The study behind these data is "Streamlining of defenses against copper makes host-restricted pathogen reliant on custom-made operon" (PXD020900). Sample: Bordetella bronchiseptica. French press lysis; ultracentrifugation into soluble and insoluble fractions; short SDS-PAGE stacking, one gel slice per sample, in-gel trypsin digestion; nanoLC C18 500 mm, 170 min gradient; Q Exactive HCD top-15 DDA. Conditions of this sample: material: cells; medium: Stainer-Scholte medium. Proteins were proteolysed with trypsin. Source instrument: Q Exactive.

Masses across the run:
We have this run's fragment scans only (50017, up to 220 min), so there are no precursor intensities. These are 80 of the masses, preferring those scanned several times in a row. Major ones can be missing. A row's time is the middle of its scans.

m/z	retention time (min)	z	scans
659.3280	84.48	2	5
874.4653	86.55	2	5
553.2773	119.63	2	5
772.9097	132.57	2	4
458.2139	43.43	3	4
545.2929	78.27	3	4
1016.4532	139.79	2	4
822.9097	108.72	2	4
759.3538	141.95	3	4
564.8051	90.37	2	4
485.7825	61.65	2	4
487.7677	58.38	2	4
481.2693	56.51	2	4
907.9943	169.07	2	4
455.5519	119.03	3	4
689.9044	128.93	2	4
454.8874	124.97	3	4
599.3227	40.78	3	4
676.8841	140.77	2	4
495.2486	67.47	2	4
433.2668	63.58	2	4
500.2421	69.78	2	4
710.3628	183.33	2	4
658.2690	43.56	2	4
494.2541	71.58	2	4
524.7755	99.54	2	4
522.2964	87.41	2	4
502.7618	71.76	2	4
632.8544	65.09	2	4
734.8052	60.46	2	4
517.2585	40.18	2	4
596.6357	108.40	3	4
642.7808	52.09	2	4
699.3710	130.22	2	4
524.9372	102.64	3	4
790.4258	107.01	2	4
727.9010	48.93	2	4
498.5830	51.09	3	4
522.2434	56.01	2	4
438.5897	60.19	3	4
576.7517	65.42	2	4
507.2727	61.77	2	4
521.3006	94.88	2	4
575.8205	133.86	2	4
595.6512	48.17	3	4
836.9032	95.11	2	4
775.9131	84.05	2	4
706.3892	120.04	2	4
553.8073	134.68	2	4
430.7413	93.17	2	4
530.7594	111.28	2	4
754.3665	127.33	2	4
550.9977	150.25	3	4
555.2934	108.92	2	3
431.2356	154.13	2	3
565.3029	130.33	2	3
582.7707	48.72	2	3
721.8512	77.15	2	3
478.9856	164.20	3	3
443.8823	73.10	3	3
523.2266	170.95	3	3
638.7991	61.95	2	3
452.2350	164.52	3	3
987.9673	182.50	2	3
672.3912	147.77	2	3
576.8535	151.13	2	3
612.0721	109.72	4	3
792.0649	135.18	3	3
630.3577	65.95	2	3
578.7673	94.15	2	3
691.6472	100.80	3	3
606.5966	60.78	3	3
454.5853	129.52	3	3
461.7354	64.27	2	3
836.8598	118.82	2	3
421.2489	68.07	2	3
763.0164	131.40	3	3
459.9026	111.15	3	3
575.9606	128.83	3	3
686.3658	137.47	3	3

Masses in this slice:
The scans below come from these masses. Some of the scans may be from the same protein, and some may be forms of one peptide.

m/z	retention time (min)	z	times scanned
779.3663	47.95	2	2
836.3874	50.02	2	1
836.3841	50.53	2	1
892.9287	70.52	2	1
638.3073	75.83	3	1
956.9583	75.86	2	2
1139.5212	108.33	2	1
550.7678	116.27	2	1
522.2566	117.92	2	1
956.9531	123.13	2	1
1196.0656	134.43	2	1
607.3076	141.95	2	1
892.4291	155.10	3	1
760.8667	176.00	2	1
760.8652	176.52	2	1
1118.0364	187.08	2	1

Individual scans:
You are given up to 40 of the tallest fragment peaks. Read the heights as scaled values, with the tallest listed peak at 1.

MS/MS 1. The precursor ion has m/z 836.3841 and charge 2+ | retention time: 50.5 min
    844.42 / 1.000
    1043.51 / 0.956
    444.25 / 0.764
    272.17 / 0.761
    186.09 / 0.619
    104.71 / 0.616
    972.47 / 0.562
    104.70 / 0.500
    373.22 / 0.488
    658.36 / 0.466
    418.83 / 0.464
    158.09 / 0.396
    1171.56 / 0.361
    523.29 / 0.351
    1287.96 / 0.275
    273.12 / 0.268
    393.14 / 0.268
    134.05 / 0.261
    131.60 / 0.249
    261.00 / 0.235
Fragment ions:
m/z 158.09: a2
m/z 186.09: b2
m/z 272.17: y2
m/z 273.12: b3
m/z 373.22: y3
m/z 444.25: y4
m/z 658.36: y6
m/z 844.42: y8
m/z 972.47: y9
m/z 1043.51: y10
m/z 1171.56: y11
Peptide: NASNNQAQGEVDATPR, confident, 99%

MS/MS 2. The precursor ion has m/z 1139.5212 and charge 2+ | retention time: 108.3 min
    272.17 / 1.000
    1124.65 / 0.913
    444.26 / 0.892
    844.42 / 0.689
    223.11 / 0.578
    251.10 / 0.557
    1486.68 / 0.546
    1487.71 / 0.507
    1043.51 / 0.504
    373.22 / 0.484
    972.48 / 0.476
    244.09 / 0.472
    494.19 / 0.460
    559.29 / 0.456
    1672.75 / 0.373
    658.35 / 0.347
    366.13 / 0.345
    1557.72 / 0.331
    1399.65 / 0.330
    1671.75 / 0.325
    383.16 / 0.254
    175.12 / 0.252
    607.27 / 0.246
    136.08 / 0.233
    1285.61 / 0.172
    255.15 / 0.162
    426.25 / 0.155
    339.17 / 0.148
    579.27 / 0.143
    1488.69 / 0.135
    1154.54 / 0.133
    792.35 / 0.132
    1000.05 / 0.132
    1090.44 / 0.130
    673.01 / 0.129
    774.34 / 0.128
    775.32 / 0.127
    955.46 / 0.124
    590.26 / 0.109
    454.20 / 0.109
Against scan 1, this peptide measures about 606.27 Da heavier. Recurring here: scan 1's y2, y3, y4, y6, y8, y9 and y10. Shifted by that mass: scan 1's b2 to 792.35 (b7 here).
Fragment ions:
m/z 136.08: Y immonium
m/z 175.12: y1
m/z 223.11: a2
m/z 244.09: int. DQ
m/z 251.10: b2
m/z 255.15: y2-NH3
m/z 272.17: y2
m/z 366.13: b3
m/z 373.22: y3
m/z 426.25: y4-H2O
m/z 444.26: y4
m/z 494.19: b4
m/z 559.29: y5
m/z 579.27: a5
m/z 607.27: b5
m/z 658.35: y6
m/z 774.34: b7-H2O
m/z 775.32: b7-NH3
m/z 792.35: b7
m/z 844.42: y8
m/z 972.48: y9
m/z 1043.51: y10
m/z 1090.44: b10-NH3
m/z 1154.54: y11-NH3
m/z 1285.61: y12
m/z 1399.65: y13
m/z 1486.68: y14
m/z 1557.72: y15
Peptide: SYDQLNASNNQAQGEVDATPR, confident, 99%

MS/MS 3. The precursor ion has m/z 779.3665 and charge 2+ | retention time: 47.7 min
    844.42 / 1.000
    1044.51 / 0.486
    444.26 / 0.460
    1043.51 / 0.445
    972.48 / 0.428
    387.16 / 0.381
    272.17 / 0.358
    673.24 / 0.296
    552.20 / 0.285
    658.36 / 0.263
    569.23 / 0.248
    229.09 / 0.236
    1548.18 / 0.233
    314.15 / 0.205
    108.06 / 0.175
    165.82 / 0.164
Compared with scan 1, the neutral mass is about 114.04 Da lighter. Shared peaks include that scan's y2, y4, y6, y8, y9 and y10.
Fragment ions:
m/z 229.09: int. NN
m/z 272.17: y2
m/z 314.15: int. NQA
m/z 387.16: b4
m/z 444.26: y4
m/z 569.23: b6-NH3
m/z 658.36: y6
m/z 844.42: y8
m/z 972.48: y9
m/z 1043.51: y10
m/z 1044.51: y10 13C
Peptide: ASNNQAQGEVDATPR, confident, 99%

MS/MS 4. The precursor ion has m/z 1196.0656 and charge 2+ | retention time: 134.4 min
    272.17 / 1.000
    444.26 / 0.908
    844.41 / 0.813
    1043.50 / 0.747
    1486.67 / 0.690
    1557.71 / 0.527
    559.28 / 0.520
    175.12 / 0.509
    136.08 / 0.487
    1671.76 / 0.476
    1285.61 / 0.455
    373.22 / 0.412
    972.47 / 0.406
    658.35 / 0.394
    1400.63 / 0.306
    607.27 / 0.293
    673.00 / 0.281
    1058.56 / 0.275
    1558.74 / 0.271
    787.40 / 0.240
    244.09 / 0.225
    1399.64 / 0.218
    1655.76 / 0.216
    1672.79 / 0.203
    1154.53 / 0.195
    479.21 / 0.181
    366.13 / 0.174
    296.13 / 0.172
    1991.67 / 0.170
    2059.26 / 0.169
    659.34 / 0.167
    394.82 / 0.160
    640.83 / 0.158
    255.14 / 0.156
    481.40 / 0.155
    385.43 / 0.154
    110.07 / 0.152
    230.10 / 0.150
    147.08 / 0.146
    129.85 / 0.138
Relative to scan 2, this peptide measures about 113.09 Da heavier. Shared peaks include that scan's y6, y8, y9, y10, y12, y13, y14 and y15. Shifted by that mass: that scan's b3 to 479.21 (b4 here), b4 to 607.27 (b5 here).
Fragment ions:
m/z 136.08: Y immonium
m/z 175.12: y1
m/z 244.09: int. DQ
m/z 255.14: y2-NH3
m/z 272.17: y2
m/z 366.13: int. SYD
m/z 373.22: y3
m/z 444.26: y4
m/z 479.21: b4
m/z 559.28: y5
m/z 607.27: b5
m/z 658.35: y6
m/z 787.40: y7
m/z 844.41: y8
m/z 972.47: y9
m/z 1043.50: y10
m/z 1154.53: y11-NH3
m/z 1285.61: y12
m/z 1399.64: y13
m/z 1486.67: y14
m/z 1557.71: y15
m/z 1671.76: y16
Peptide: LSYDQLNASNNQAQGEVDATPR, confident, 99%

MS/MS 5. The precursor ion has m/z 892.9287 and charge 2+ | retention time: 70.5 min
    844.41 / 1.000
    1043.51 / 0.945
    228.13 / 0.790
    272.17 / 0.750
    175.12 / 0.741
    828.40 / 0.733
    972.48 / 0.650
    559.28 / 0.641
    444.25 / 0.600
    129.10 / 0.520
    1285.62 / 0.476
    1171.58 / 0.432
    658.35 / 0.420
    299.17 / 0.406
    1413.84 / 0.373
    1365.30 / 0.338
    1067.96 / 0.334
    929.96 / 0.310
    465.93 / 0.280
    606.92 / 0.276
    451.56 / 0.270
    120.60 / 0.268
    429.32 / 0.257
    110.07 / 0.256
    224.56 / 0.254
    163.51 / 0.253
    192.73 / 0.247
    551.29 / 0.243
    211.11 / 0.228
Relative to scan 1, this peptide measures about 113.09 Da heavier. The peaks in common include scan 1's y2, y4, y6, y8, y9, y10 and y11. Moved by the same mass: that scan's b2 to 299.17 (b3 here).
Fragment ions:
m/z 175.12: y1
m/z 211.11: b2-NH3
m/z 228.13: b2
m/z 272.17: y2
m/z 299.17: b3
m/z 444.25: y4
m/z 559.28: y5
m/z 658.35: y6
m/z 844.41: y8
m/z 972.48: y9
m/z 1043.51: y10
m/z 1171.58: y11
m/z 1285.62: y12
Peptide: LNASNNQAQGEVDATPR, confident, 99%

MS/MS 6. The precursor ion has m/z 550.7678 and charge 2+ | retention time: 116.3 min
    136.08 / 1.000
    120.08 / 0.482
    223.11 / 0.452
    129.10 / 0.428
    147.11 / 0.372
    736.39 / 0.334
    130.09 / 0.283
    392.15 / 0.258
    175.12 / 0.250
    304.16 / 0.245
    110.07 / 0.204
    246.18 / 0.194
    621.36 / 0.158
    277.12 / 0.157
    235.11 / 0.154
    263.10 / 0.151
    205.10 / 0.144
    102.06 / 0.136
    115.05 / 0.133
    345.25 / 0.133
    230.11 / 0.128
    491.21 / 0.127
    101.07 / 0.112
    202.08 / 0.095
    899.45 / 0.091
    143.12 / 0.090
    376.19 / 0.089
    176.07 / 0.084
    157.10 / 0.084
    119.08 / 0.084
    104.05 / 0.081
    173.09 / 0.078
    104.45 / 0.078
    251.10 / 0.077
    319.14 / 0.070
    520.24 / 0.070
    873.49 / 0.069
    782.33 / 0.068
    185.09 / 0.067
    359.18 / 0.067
Fragment ions:
m/z 102.06: E immonium
m/z 115.05: b2
m/z 120.08: F immonium
m/z 129.10: y1-H2O
m/z 130.09: y1-NH3
m/z 136.08: Y immonium
m/z 147.11: y1
m/z 202.08: b3
m/z 223.11: int. SY-CO
m/z 235.11: int. DF-CO
m/z 246.18: y2
m/z 251.10: int. SY
m/z 263.10: int. DF
m/z 277.12: int. FE
m/z 345.25: y3
m/z 376.19: int. FEV
m/z 392.15: int. DFE
m/z 491.21: int. DFEV
m/z 621.36: y5
m/z 736.39: y6
m/z 899.45: y7
Peptide: GGSYDFEVVK, confident, 99%

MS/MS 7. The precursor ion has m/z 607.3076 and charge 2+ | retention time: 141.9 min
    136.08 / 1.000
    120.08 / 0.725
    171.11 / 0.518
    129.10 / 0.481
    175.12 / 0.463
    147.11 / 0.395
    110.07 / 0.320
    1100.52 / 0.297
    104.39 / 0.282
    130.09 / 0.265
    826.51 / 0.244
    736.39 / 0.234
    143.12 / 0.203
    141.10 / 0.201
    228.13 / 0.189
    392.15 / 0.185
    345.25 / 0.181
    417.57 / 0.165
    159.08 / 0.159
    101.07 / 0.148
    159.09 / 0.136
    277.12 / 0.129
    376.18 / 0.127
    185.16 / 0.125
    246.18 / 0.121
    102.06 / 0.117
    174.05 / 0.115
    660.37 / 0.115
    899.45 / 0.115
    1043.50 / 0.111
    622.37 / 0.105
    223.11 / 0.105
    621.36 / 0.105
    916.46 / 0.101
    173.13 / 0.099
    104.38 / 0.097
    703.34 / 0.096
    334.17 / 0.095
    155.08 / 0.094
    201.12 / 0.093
Relative to scan 6, this peptide measures about 113.08 Da heavier. Shared peaks include that scan's y1, y2, y3, y5, y6 and y7. Moved by the same mass: that scan's b2 to 228.13 (b3 here).
Fragment ions:
m/z 102.06: E immonium
m/z 120.08: F immonium
m/z 129.10: y1-H2O
m/z 130.09: y1-NH3
m/z 136.08: Y immonium
m/z 143.12: a2
m/z 147.11: y1
m/z 171.11: b2
m/z 228.13: b3
m/z 246.18: y2
m/z 277.12: int. FE
m/z 345.25: y3
m/z 376.18: int. FEV
m/z 392.15: int. DFE
m/z 621.36: y5
m/z 736.39: y6
m/z 899.45: y7
m/z 1043.50: y9
m/z 1100.52: y10
Peptide: LGGSYDFEVVK, confident, 99%

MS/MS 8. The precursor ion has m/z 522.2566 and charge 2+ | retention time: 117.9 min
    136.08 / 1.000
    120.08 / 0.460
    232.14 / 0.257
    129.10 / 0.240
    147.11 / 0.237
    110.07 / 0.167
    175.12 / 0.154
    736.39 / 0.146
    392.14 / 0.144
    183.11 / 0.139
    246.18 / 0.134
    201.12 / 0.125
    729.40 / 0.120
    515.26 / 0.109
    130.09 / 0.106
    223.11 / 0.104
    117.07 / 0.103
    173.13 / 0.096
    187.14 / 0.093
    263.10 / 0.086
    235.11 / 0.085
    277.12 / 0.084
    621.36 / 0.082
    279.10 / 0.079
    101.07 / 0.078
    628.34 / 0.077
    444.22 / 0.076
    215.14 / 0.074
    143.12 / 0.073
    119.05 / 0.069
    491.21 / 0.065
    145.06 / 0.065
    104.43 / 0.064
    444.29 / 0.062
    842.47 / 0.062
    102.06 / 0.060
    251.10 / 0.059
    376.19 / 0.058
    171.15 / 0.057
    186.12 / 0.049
Compared with scan 6, the neutral mass is about 57.02 Da lighter. Shared peaks include that scan's y1, y2, y5 and y6. Shifted by that mass: scan 6's b3 to 145.06 (b2 here).
Fragment ions:
m/z 102.06: E immonium
m/z 117.07: a2
m/z 120.08: F immonium
m/z 129.10: y1-H2O
m/z 130.09: y1-NH3
m/z 136.08: Y immonium
m/z 145.06: b2
m/z 147.11: y1
m/z 223.11: int. SY-CO
m/z 235.11: int. DF-CO
m/z 246.18: y2
m/z 251.10: int. SY
m/z 263.10: int. DF
m/z 277.12: int. FE
m/z 279.10: int. YD
m/z 376.19: int. FEV
m/z 392.14: int. DFE
m/z 491.21: int. DFEV
m/z 621.36: y5
m/z 736.39: y6
Peptide: GSYDFEVVK, confident, 99%

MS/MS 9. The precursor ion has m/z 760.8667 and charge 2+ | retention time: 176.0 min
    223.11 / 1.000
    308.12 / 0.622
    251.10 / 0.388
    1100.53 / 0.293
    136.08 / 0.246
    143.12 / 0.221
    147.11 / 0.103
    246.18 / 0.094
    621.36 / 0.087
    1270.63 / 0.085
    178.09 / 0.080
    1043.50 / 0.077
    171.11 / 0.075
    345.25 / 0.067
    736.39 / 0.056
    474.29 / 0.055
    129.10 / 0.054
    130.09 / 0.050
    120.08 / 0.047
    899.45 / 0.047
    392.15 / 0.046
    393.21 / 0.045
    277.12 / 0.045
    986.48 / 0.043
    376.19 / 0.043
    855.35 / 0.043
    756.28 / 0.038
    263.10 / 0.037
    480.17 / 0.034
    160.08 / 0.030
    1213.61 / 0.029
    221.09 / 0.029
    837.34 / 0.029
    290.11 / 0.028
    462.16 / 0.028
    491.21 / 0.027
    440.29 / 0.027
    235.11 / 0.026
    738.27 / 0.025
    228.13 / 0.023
Compared with scan 7, this peptide measures about 307.12 Da heavier. Shared peaks include scan 7's y1, y2, y3, y5, y6, y7, y9 and y10.
Fragment ions:
m/z 120.08: F immonium
m/z 129.10: y1-H2O
m/z 130.09: y1-NH3
m/z 136.08: Y immonium
m/z 143.12: int. GL-CO
m/z 147.11: y1
m/z 171.11: int. GL
m/z 221.09: int. YG
m/z 223.11: a2
m/z 228.13: int. GLG
m/z 235.11: int. DF-CO
m/z 246.18: y2
m/z 251.10: b2
m/z 263.10: int. DF
m/z 277.12: int. FE
m/z 290.11: b3-H2O
m/z 308.12: b3
m/z 345.25: y3
m/z 376.19: int. FEV
m/z 392.15: int. DFE
m/z 474.29: y4
m/z 491.21: int. DFEV
m/z 621.36: y5
m/z 736.39: y6
m/z 899.45: y7
m/z 986.48: y8
m/z 1043.50: y9
m/z 1100.53: y10
m/z 1213.61: y11
m/z 1270.63: y12
Peptide: SYGLGGSYDFEVVK, confident, 99%

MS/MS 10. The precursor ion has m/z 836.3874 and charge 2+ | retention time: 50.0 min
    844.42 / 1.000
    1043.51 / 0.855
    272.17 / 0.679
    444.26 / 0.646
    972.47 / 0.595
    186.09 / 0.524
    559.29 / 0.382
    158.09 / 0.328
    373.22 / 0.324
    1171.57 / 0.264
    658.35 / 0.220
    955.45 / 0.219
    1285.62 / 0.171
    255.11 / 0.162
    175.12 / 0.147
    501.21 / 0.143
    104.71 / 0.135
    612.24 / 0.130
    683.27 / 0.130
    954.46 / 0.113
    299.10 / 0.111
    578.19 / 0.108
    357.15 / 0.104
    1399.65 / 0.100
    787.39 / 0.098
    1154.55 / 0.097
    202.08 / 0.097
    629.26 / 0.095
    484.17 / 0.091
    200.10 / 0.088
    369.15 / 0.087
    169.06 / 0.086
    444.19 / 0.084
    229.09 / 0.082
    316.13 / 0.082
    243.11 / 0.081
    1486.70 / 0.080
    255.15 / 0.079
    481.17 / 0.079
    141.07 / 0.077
The same precursor as scan 1. The peaks in common include scan 1's y2, y3, y4, y6, y8, y9, y10 and y11.
Fragment ions:
m/z 158.09: a2
m/z 169.06: b2-NH3
m/z 175.12: y1
m/z 186.09: b2
m/z 200.10: int. QA
m/z 202.08: int. SN
m/z 229.09: int. NN
m/z 243.11: int. NQ
m/z 255.11: b3-H2O
m/z 255.15: y2-NH3
m/z 272.17: y2
m/z 316.13: int. SNN
m/z 357.15: int. NNQ
m/z 369.15: b4-H2O
m/z 373.22: y3
m/z 444.26: y4
m/z 484.17: b5-NH3
m/z 501.21: b5
m/z 559.29: y5
m/z 612.24: b6-NH3
m/z 629.26: b6
m/z 658.35: y6
m/z 683.27: b7-NH3
m/z 787.39: y7
m/z 844.42: y8
m/z 954.46: y9-H2O
m/z 955.45: y9-NH3
m/z 972.47: y9
m/z 1043.51: y10
m/z 1154.55: y11-NH3
m/z 1171.57: y11
m/z 1285.62: y12
m/z 1399.65: y13
m/z 1486.70: y14
Peptide: NASNNQAQGEVDATPR, confident, 99%

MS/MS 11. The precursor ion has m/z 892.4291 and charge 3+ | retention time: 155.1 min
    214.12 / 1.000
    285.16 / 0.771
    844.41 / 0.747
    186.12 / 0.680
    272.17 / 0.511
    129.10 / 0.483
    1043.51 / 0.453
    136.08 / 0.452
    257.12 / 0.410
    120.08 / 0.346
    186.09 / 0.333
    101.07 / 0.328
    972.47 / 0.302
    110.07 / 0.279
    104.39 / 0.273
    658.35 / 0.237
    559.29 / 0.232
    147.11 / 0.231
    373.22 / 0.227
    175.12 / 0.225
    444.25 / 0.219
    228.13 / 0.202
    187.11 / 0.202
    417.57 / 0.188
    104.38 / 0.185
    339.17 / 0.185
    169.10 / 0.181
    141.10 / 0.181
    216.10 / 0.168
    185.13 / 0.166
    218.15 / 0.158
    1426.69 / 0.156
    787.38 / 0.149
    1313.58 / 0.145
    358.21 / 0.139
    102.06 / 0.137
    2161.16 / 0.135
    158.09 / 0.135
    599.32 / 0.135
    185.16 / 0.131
Relative to scan 4, the neutral mass is about 284.15 Da heavier. The peaks in common include that scan's y3, y4, y5, y6, y7, y8, y9 and y10.
Fragment ions:
m/z 101.07: Q immonium
m/z 102.06: E immonium
m/z 136.08: Y immonium
m/z 158.09: y1-NH3
m/z 175.12: y1
m/z 185.13: int. AL
m/z 186.09: int. NA
m/z 186.12: a2
m/z 214.12: b2
m/z 228.13: int. LN
m/z 257.12: int. AQG
m/z 272.17: y2
m/z 285.16: b3
m/z 373.22: y3
m/z 444.25: y4
m/z 559.29: y5
m/z 658.35: y6
m/z 787.38: y7
m/z 844.41: y8
m/z 972.47: y9
m/z 1043.51: y10
Peptide: NVALSYDQLNASNNQAQGEVDATPR, confident, 99%

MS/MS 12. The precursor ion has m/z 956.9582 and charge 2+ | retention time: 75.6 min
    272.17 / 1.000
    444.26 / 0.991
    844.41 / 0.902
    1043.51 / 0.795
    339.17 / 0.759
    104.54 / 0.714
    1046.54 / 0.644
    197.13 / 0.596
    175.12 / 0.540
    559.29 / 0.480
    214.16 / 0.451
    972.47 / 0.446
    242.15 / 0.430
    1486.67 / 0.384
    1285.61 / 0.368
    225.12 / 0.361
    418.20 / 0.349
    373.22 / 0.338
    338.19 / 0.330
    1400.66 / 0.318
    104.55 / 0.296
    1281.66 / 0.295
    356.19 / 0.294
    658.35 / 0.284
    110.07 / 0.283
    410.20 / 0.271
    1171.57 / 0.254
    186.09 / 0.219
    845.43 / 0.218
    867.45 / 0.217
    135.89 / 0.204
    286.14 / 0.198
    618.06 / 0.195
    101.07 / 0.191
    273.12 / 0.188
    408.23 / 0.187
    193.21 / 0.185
Against scan 5, this peptide measures about 128.06 Da heavier. Recurring here: that scan's y4, y5, y6, y8, y9, y10, y11 and y12. Shifted by that mass: that scan's b2 to 356.19 (b3 here).
Fragment ions:
m/z 101.07: a1
m/z 175.12: y1
m/z 186.09: int. NA
m/z 214.16: a2
m/z 225.12: b2-NH3
m/z 242.15: b2
m/z 272.17: y2
m/z 286.14: int. GEV
m/z 338.19: b3-H2O
m/z 339.17: b3-NH3
m/z 356.19: b3
m/z 373.22: y3
m/z 410.20: b4-NH3
m/z 444.26: y4
m/z 559.29: y5
m/z 658.35: y6
m/z 844.41: y8
m/z 972.47: y9
m/z 1043.51: y10
m/z 1171.57: y11
m/z 1285.61: y12
m/z 1486.67: y14
Peptide: QLNASNNQAQGEVDATPR, confident, 99%

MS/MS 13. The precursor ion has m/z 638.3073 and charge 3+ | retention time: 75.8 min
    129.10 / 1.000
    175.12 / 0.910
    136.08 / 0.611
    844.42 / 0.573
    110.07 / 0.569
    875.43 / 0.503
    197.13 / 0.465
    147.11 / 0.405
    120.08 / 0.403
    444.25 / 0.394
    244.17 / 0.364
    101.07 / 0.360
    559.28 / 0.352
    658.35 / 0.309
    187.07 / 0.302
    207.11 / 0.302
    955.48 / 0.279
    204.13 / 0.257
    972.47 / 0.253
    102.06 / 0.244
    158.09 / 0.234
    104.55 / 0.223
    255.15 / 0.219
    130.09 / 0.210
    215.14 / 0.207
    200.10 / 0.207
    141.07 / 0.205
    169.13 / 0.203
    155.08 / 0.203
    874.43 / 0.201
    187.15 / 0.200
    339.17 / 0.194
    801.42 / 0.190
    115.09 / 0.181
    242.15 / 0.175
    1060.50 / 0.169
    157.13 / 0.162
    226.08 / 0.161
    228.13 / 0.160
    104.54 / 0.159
Same neutral mass as scan 12, at another charge and at about the same time. Shared peaks include that scan's b2, y1, y4, y5, y6, y8 and y9.
Fragment ions:
m/z 101.07: a1
m/z 102.06: E immonium
m/z 158.09: y1-NH3
m/z 175.12: y1
m/z 242.15: b2
m/z 255.15: y2-NH3
m/z 339.17: b3-NH3
m/z 444.25: y4
m/z 559.28: y5
m/z 658.35: y6
m/z 844.42: y8
m/z 972.47: y9
Peptide: QLNASNNQAQGEVDATPR, fairly confident, 90%

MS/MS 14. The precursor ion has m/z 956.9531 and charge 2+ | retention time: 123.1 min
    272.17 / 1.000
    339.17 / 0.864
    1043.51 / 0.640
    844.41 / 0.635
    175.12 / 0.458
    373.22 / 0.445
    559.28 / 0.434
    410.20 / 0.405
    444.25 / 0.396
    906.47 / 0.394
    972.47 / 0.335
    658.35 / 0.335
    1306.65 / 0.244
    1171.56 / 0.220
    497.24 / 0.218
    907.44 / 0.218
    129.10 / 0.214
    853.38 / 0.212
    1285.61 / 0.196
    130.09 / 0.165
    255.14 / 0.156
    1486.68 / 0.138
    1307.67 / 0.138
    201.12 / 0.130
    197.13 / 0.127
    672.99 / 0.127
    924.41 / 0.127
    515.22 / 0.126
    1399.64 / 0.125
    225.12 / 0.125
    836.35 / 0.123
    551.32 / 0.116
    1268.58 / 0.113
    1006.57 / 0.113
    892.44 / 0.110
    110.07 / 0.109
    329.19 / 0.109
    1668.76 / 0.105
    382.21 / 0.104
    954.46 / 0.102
The same neutral mass as scan 13, in a different charge state, but 47 min later. The peaks in common include that scan's y1, y4, y5, y6, y8 and y9.
Fragment ions:
m/z 175.12: y1
m/z 225.12: b2-NH3
m/z 255.14: y2-NH3
m/z 272.17: y2
m/z 339.17: b3-NH3
m/z 373.22: y3
m/z 410.20: b4-NH3
m/z 444.25: y4
m/z 497.24: b5-NH3
m/z 559.28: y5
m/z 658.35: y6
m/z 844.41: y8
m/z 853.38: b8-NH3
m/z 924.41: b9-NH3
m/z 954.46: y9-H2O
m/z 972.47: y9
m/z 1043.51: y10
m/z 1171.56: y11
m/z 1268.58: y12-NH3
m/z 1285.61: y12
m/z 1399.64: y13
m/z 1486.68: y14
Peptide: QLNASNNQAQGEVDATPR, confident, 99%

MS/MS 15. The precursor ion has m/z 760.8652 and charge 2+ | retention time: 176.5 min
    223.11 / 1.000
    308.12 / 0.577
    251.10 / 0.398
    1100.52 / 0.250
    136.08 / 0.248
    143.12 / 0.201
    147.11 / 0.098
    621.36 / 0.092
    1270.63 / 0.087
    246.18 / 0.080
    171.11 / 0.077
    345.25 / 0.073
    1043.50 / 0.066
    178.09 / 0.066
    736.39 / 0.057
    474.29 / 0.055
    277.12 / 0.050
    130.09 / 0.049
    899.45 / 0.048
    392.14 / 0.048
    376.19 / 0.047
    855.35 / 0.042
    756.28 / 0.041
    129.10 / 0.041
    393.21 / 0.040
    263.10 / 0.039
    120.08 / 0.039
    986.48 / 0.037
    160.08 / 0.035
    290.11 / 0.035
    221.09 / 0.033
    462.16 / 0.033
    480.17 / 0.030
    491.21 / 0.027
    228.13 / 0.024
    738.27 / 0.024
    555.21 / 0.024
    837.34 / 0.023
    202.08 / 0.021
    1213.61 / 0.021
Same precursor as scan 9. The peaks in common include that scan's y5, y6, y7, y8, y9, y10, y11 and y12.
Fragment ions:
m/z 120.08: F immonium
m/z 129.10: y1-H2O
m/z 130.09: y1-NH3
m/z 136.08: Y immonium
m/z 143.12: int. GL-CO
m/z 147.11: y1
m/z 171.11: int. GL
m/z 202.08: int. GGS
m/z 221.09: int. YG
m/z 223.11: a2
m/z 228.13: int. GLG
m/z 246.18: y2
m/z 251.10: b2
m/z 263.10: int. DF
m/z 277.12: int. FE
m/z 290.11: b3-H2O
m/z 308.12: b3
m/z 345.25: y3
m/z 376.19: int. FEV
m/z 392.14: int. DFE
m/z 474.29: y4
m/z 491.21: int. DFEV
m/z 555.21: int. YDFE
m/z 621.36: y5
m/z 736.39: y6
m/z 899.45: y7
m/z 986.48: y8
m/z 1043.50: y9
m/z 1100.52: y10
m/z 1213.61: y11
m/z 1270.63: y12
Peptide: SYGLGGSYDFEVVK, confident, 99%

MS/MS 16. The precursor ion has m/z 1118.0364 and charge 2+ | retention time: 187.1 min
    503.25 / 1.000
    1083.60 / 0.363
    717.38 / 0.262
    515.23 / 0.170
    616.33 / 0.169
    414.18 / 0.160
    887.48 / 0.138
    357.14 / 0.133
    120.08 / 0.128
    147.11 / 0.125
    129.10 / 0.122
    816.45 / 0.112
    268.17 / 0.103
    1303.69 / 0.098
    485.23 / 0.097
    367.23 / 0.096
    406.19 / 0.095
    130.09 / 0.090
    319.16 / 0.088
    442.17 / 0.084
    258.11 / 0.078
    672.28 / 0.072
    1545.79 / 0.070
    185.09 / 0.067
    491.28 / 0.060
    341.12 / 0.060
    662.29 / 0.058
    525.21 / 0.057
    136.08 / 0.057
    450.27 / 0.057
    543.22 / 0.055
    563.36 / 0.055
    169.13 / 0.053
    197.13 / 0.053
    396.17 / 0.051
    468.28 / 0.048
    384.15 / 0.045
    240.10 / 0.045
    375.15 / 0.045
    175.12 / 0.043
Fragment ions:
m/z 120.08: F immonium
m/z 129.10: y1-H2O
m/z 130.09: y1-NH3
m/z 136.08: Y immonium
m/z 147.11: y1
m/z 169.13: int. PV-CO
m/z 185.09: b2-H2O
m/z 197.13: int. PV
m/z 268.17: int. PVA
m/z 319.16: y3
m/z 341.12: int. D[Dehydrated]GW
m/z 357.14: b4
m/z 367.23: int. PVAV
m/z 406.19: y4
m/z 442.17: int. TD[Dehydrated]GW
m/z 468.28: int. PVAVT
m/z 485.23: y5-H2O
m/z 503.25: y5
m/z 515.23: a5
m/z 525.21: b5-H2O
m/z 543.22: b5
m/z 616.33: y6
m/z 672.28: b6-H2O
m/z 717.38: y7
m/z 816.45: y8
m/z 887.48: y9
m/z 1083.60: y11
m/z 1303.69: y13
m/z 1545.79: y16
Peptide: TTD[Dehydrated]GWFGGQGYPVAVTLPSGDK, tentative, 50%; else T[Dehydrated]TDGWFGGQGYPVAVTLPSGDK, doubtful, 20%; else TT[Dehydrated]DGWFGGQGYPVAVTLPSGDK, doubtful, 20%

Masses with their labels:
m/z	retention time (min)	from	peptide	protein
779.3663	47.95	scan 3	ASNNQAQGEVDATPR	Outer membrane porin protein (A0A0H3LZ68)
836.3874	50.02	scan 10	NASNNQAQGEVDATPR	Outer membrane porin protein (A0A0H3LZ68)
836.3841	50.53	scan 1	NASNNQAQGEVDATPR	Outer membrane porin protein (A0A0H3LZ68)
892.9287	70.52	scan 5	LNASNNQAQGEVDATPR	Outer membrane porin protein (A0A0H3LZ68)
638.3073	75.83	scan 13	QLNASNNQAQGEVDATPR	Outer membrane porin protein (A0A0H3LZ68)
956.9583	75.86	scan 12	QLNASNNQAQGEVDATPR	Outer membrane porin protein (A0A0H3LZ68)
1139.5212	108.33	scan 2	SYDQLNASNNQAQGEVDATPR	Outer membrane porin protein (A0A0H3LZ68)
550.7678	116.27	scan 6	GGSYDFEVVK	Outer membrane porin protein (A0A0H3LZ68)
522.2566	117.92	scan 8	GSYDFEVVK	Outer membrane porin protein (A0A0H3LZ68)
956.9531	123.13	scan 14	QLNASNNQAQGEVDATPR	Outer membrane porin protein (A0A0H3LZ68)
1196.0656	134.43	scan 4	LSYDQLNASNNQAQGEVDATPR	Outer membrane porin protein (A0A0H3LZ68)
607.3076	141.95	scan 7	LGGSYDFEVVK	Outer membrane porin protein (A0A0H3LZ68)
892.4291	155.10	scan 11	NVALSYDQLNASNNQAQGEVDATPR	Outer membrane porin protein (A0A0H3LZ68)
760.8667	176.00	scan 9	SYGLGGSYDFEVVK	Outer membrane porin protein (A0A0H3LZ68)
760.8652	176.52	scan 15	SYGLGGSYDFEVVK	Outer membrane porin protein (A0A0H3LZ68)
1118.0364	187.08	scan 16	TTD[Dehydrated]GWFGGQGYPVAVTLPSGDK (site uncertain)	Outer membrane porin protein (A0A0H3LZ68)

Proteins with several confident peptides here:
- Scans 1, 2, 3, 4, 5, 6, 7, 8, 9, 10, 11, 12, 13, 14, 15 and 16: 12 peptides of Outer membrane porin protein (BB3842, A0A0H3LZ68). These scans cover residues 222-260 and 268-289 of its 388 residues.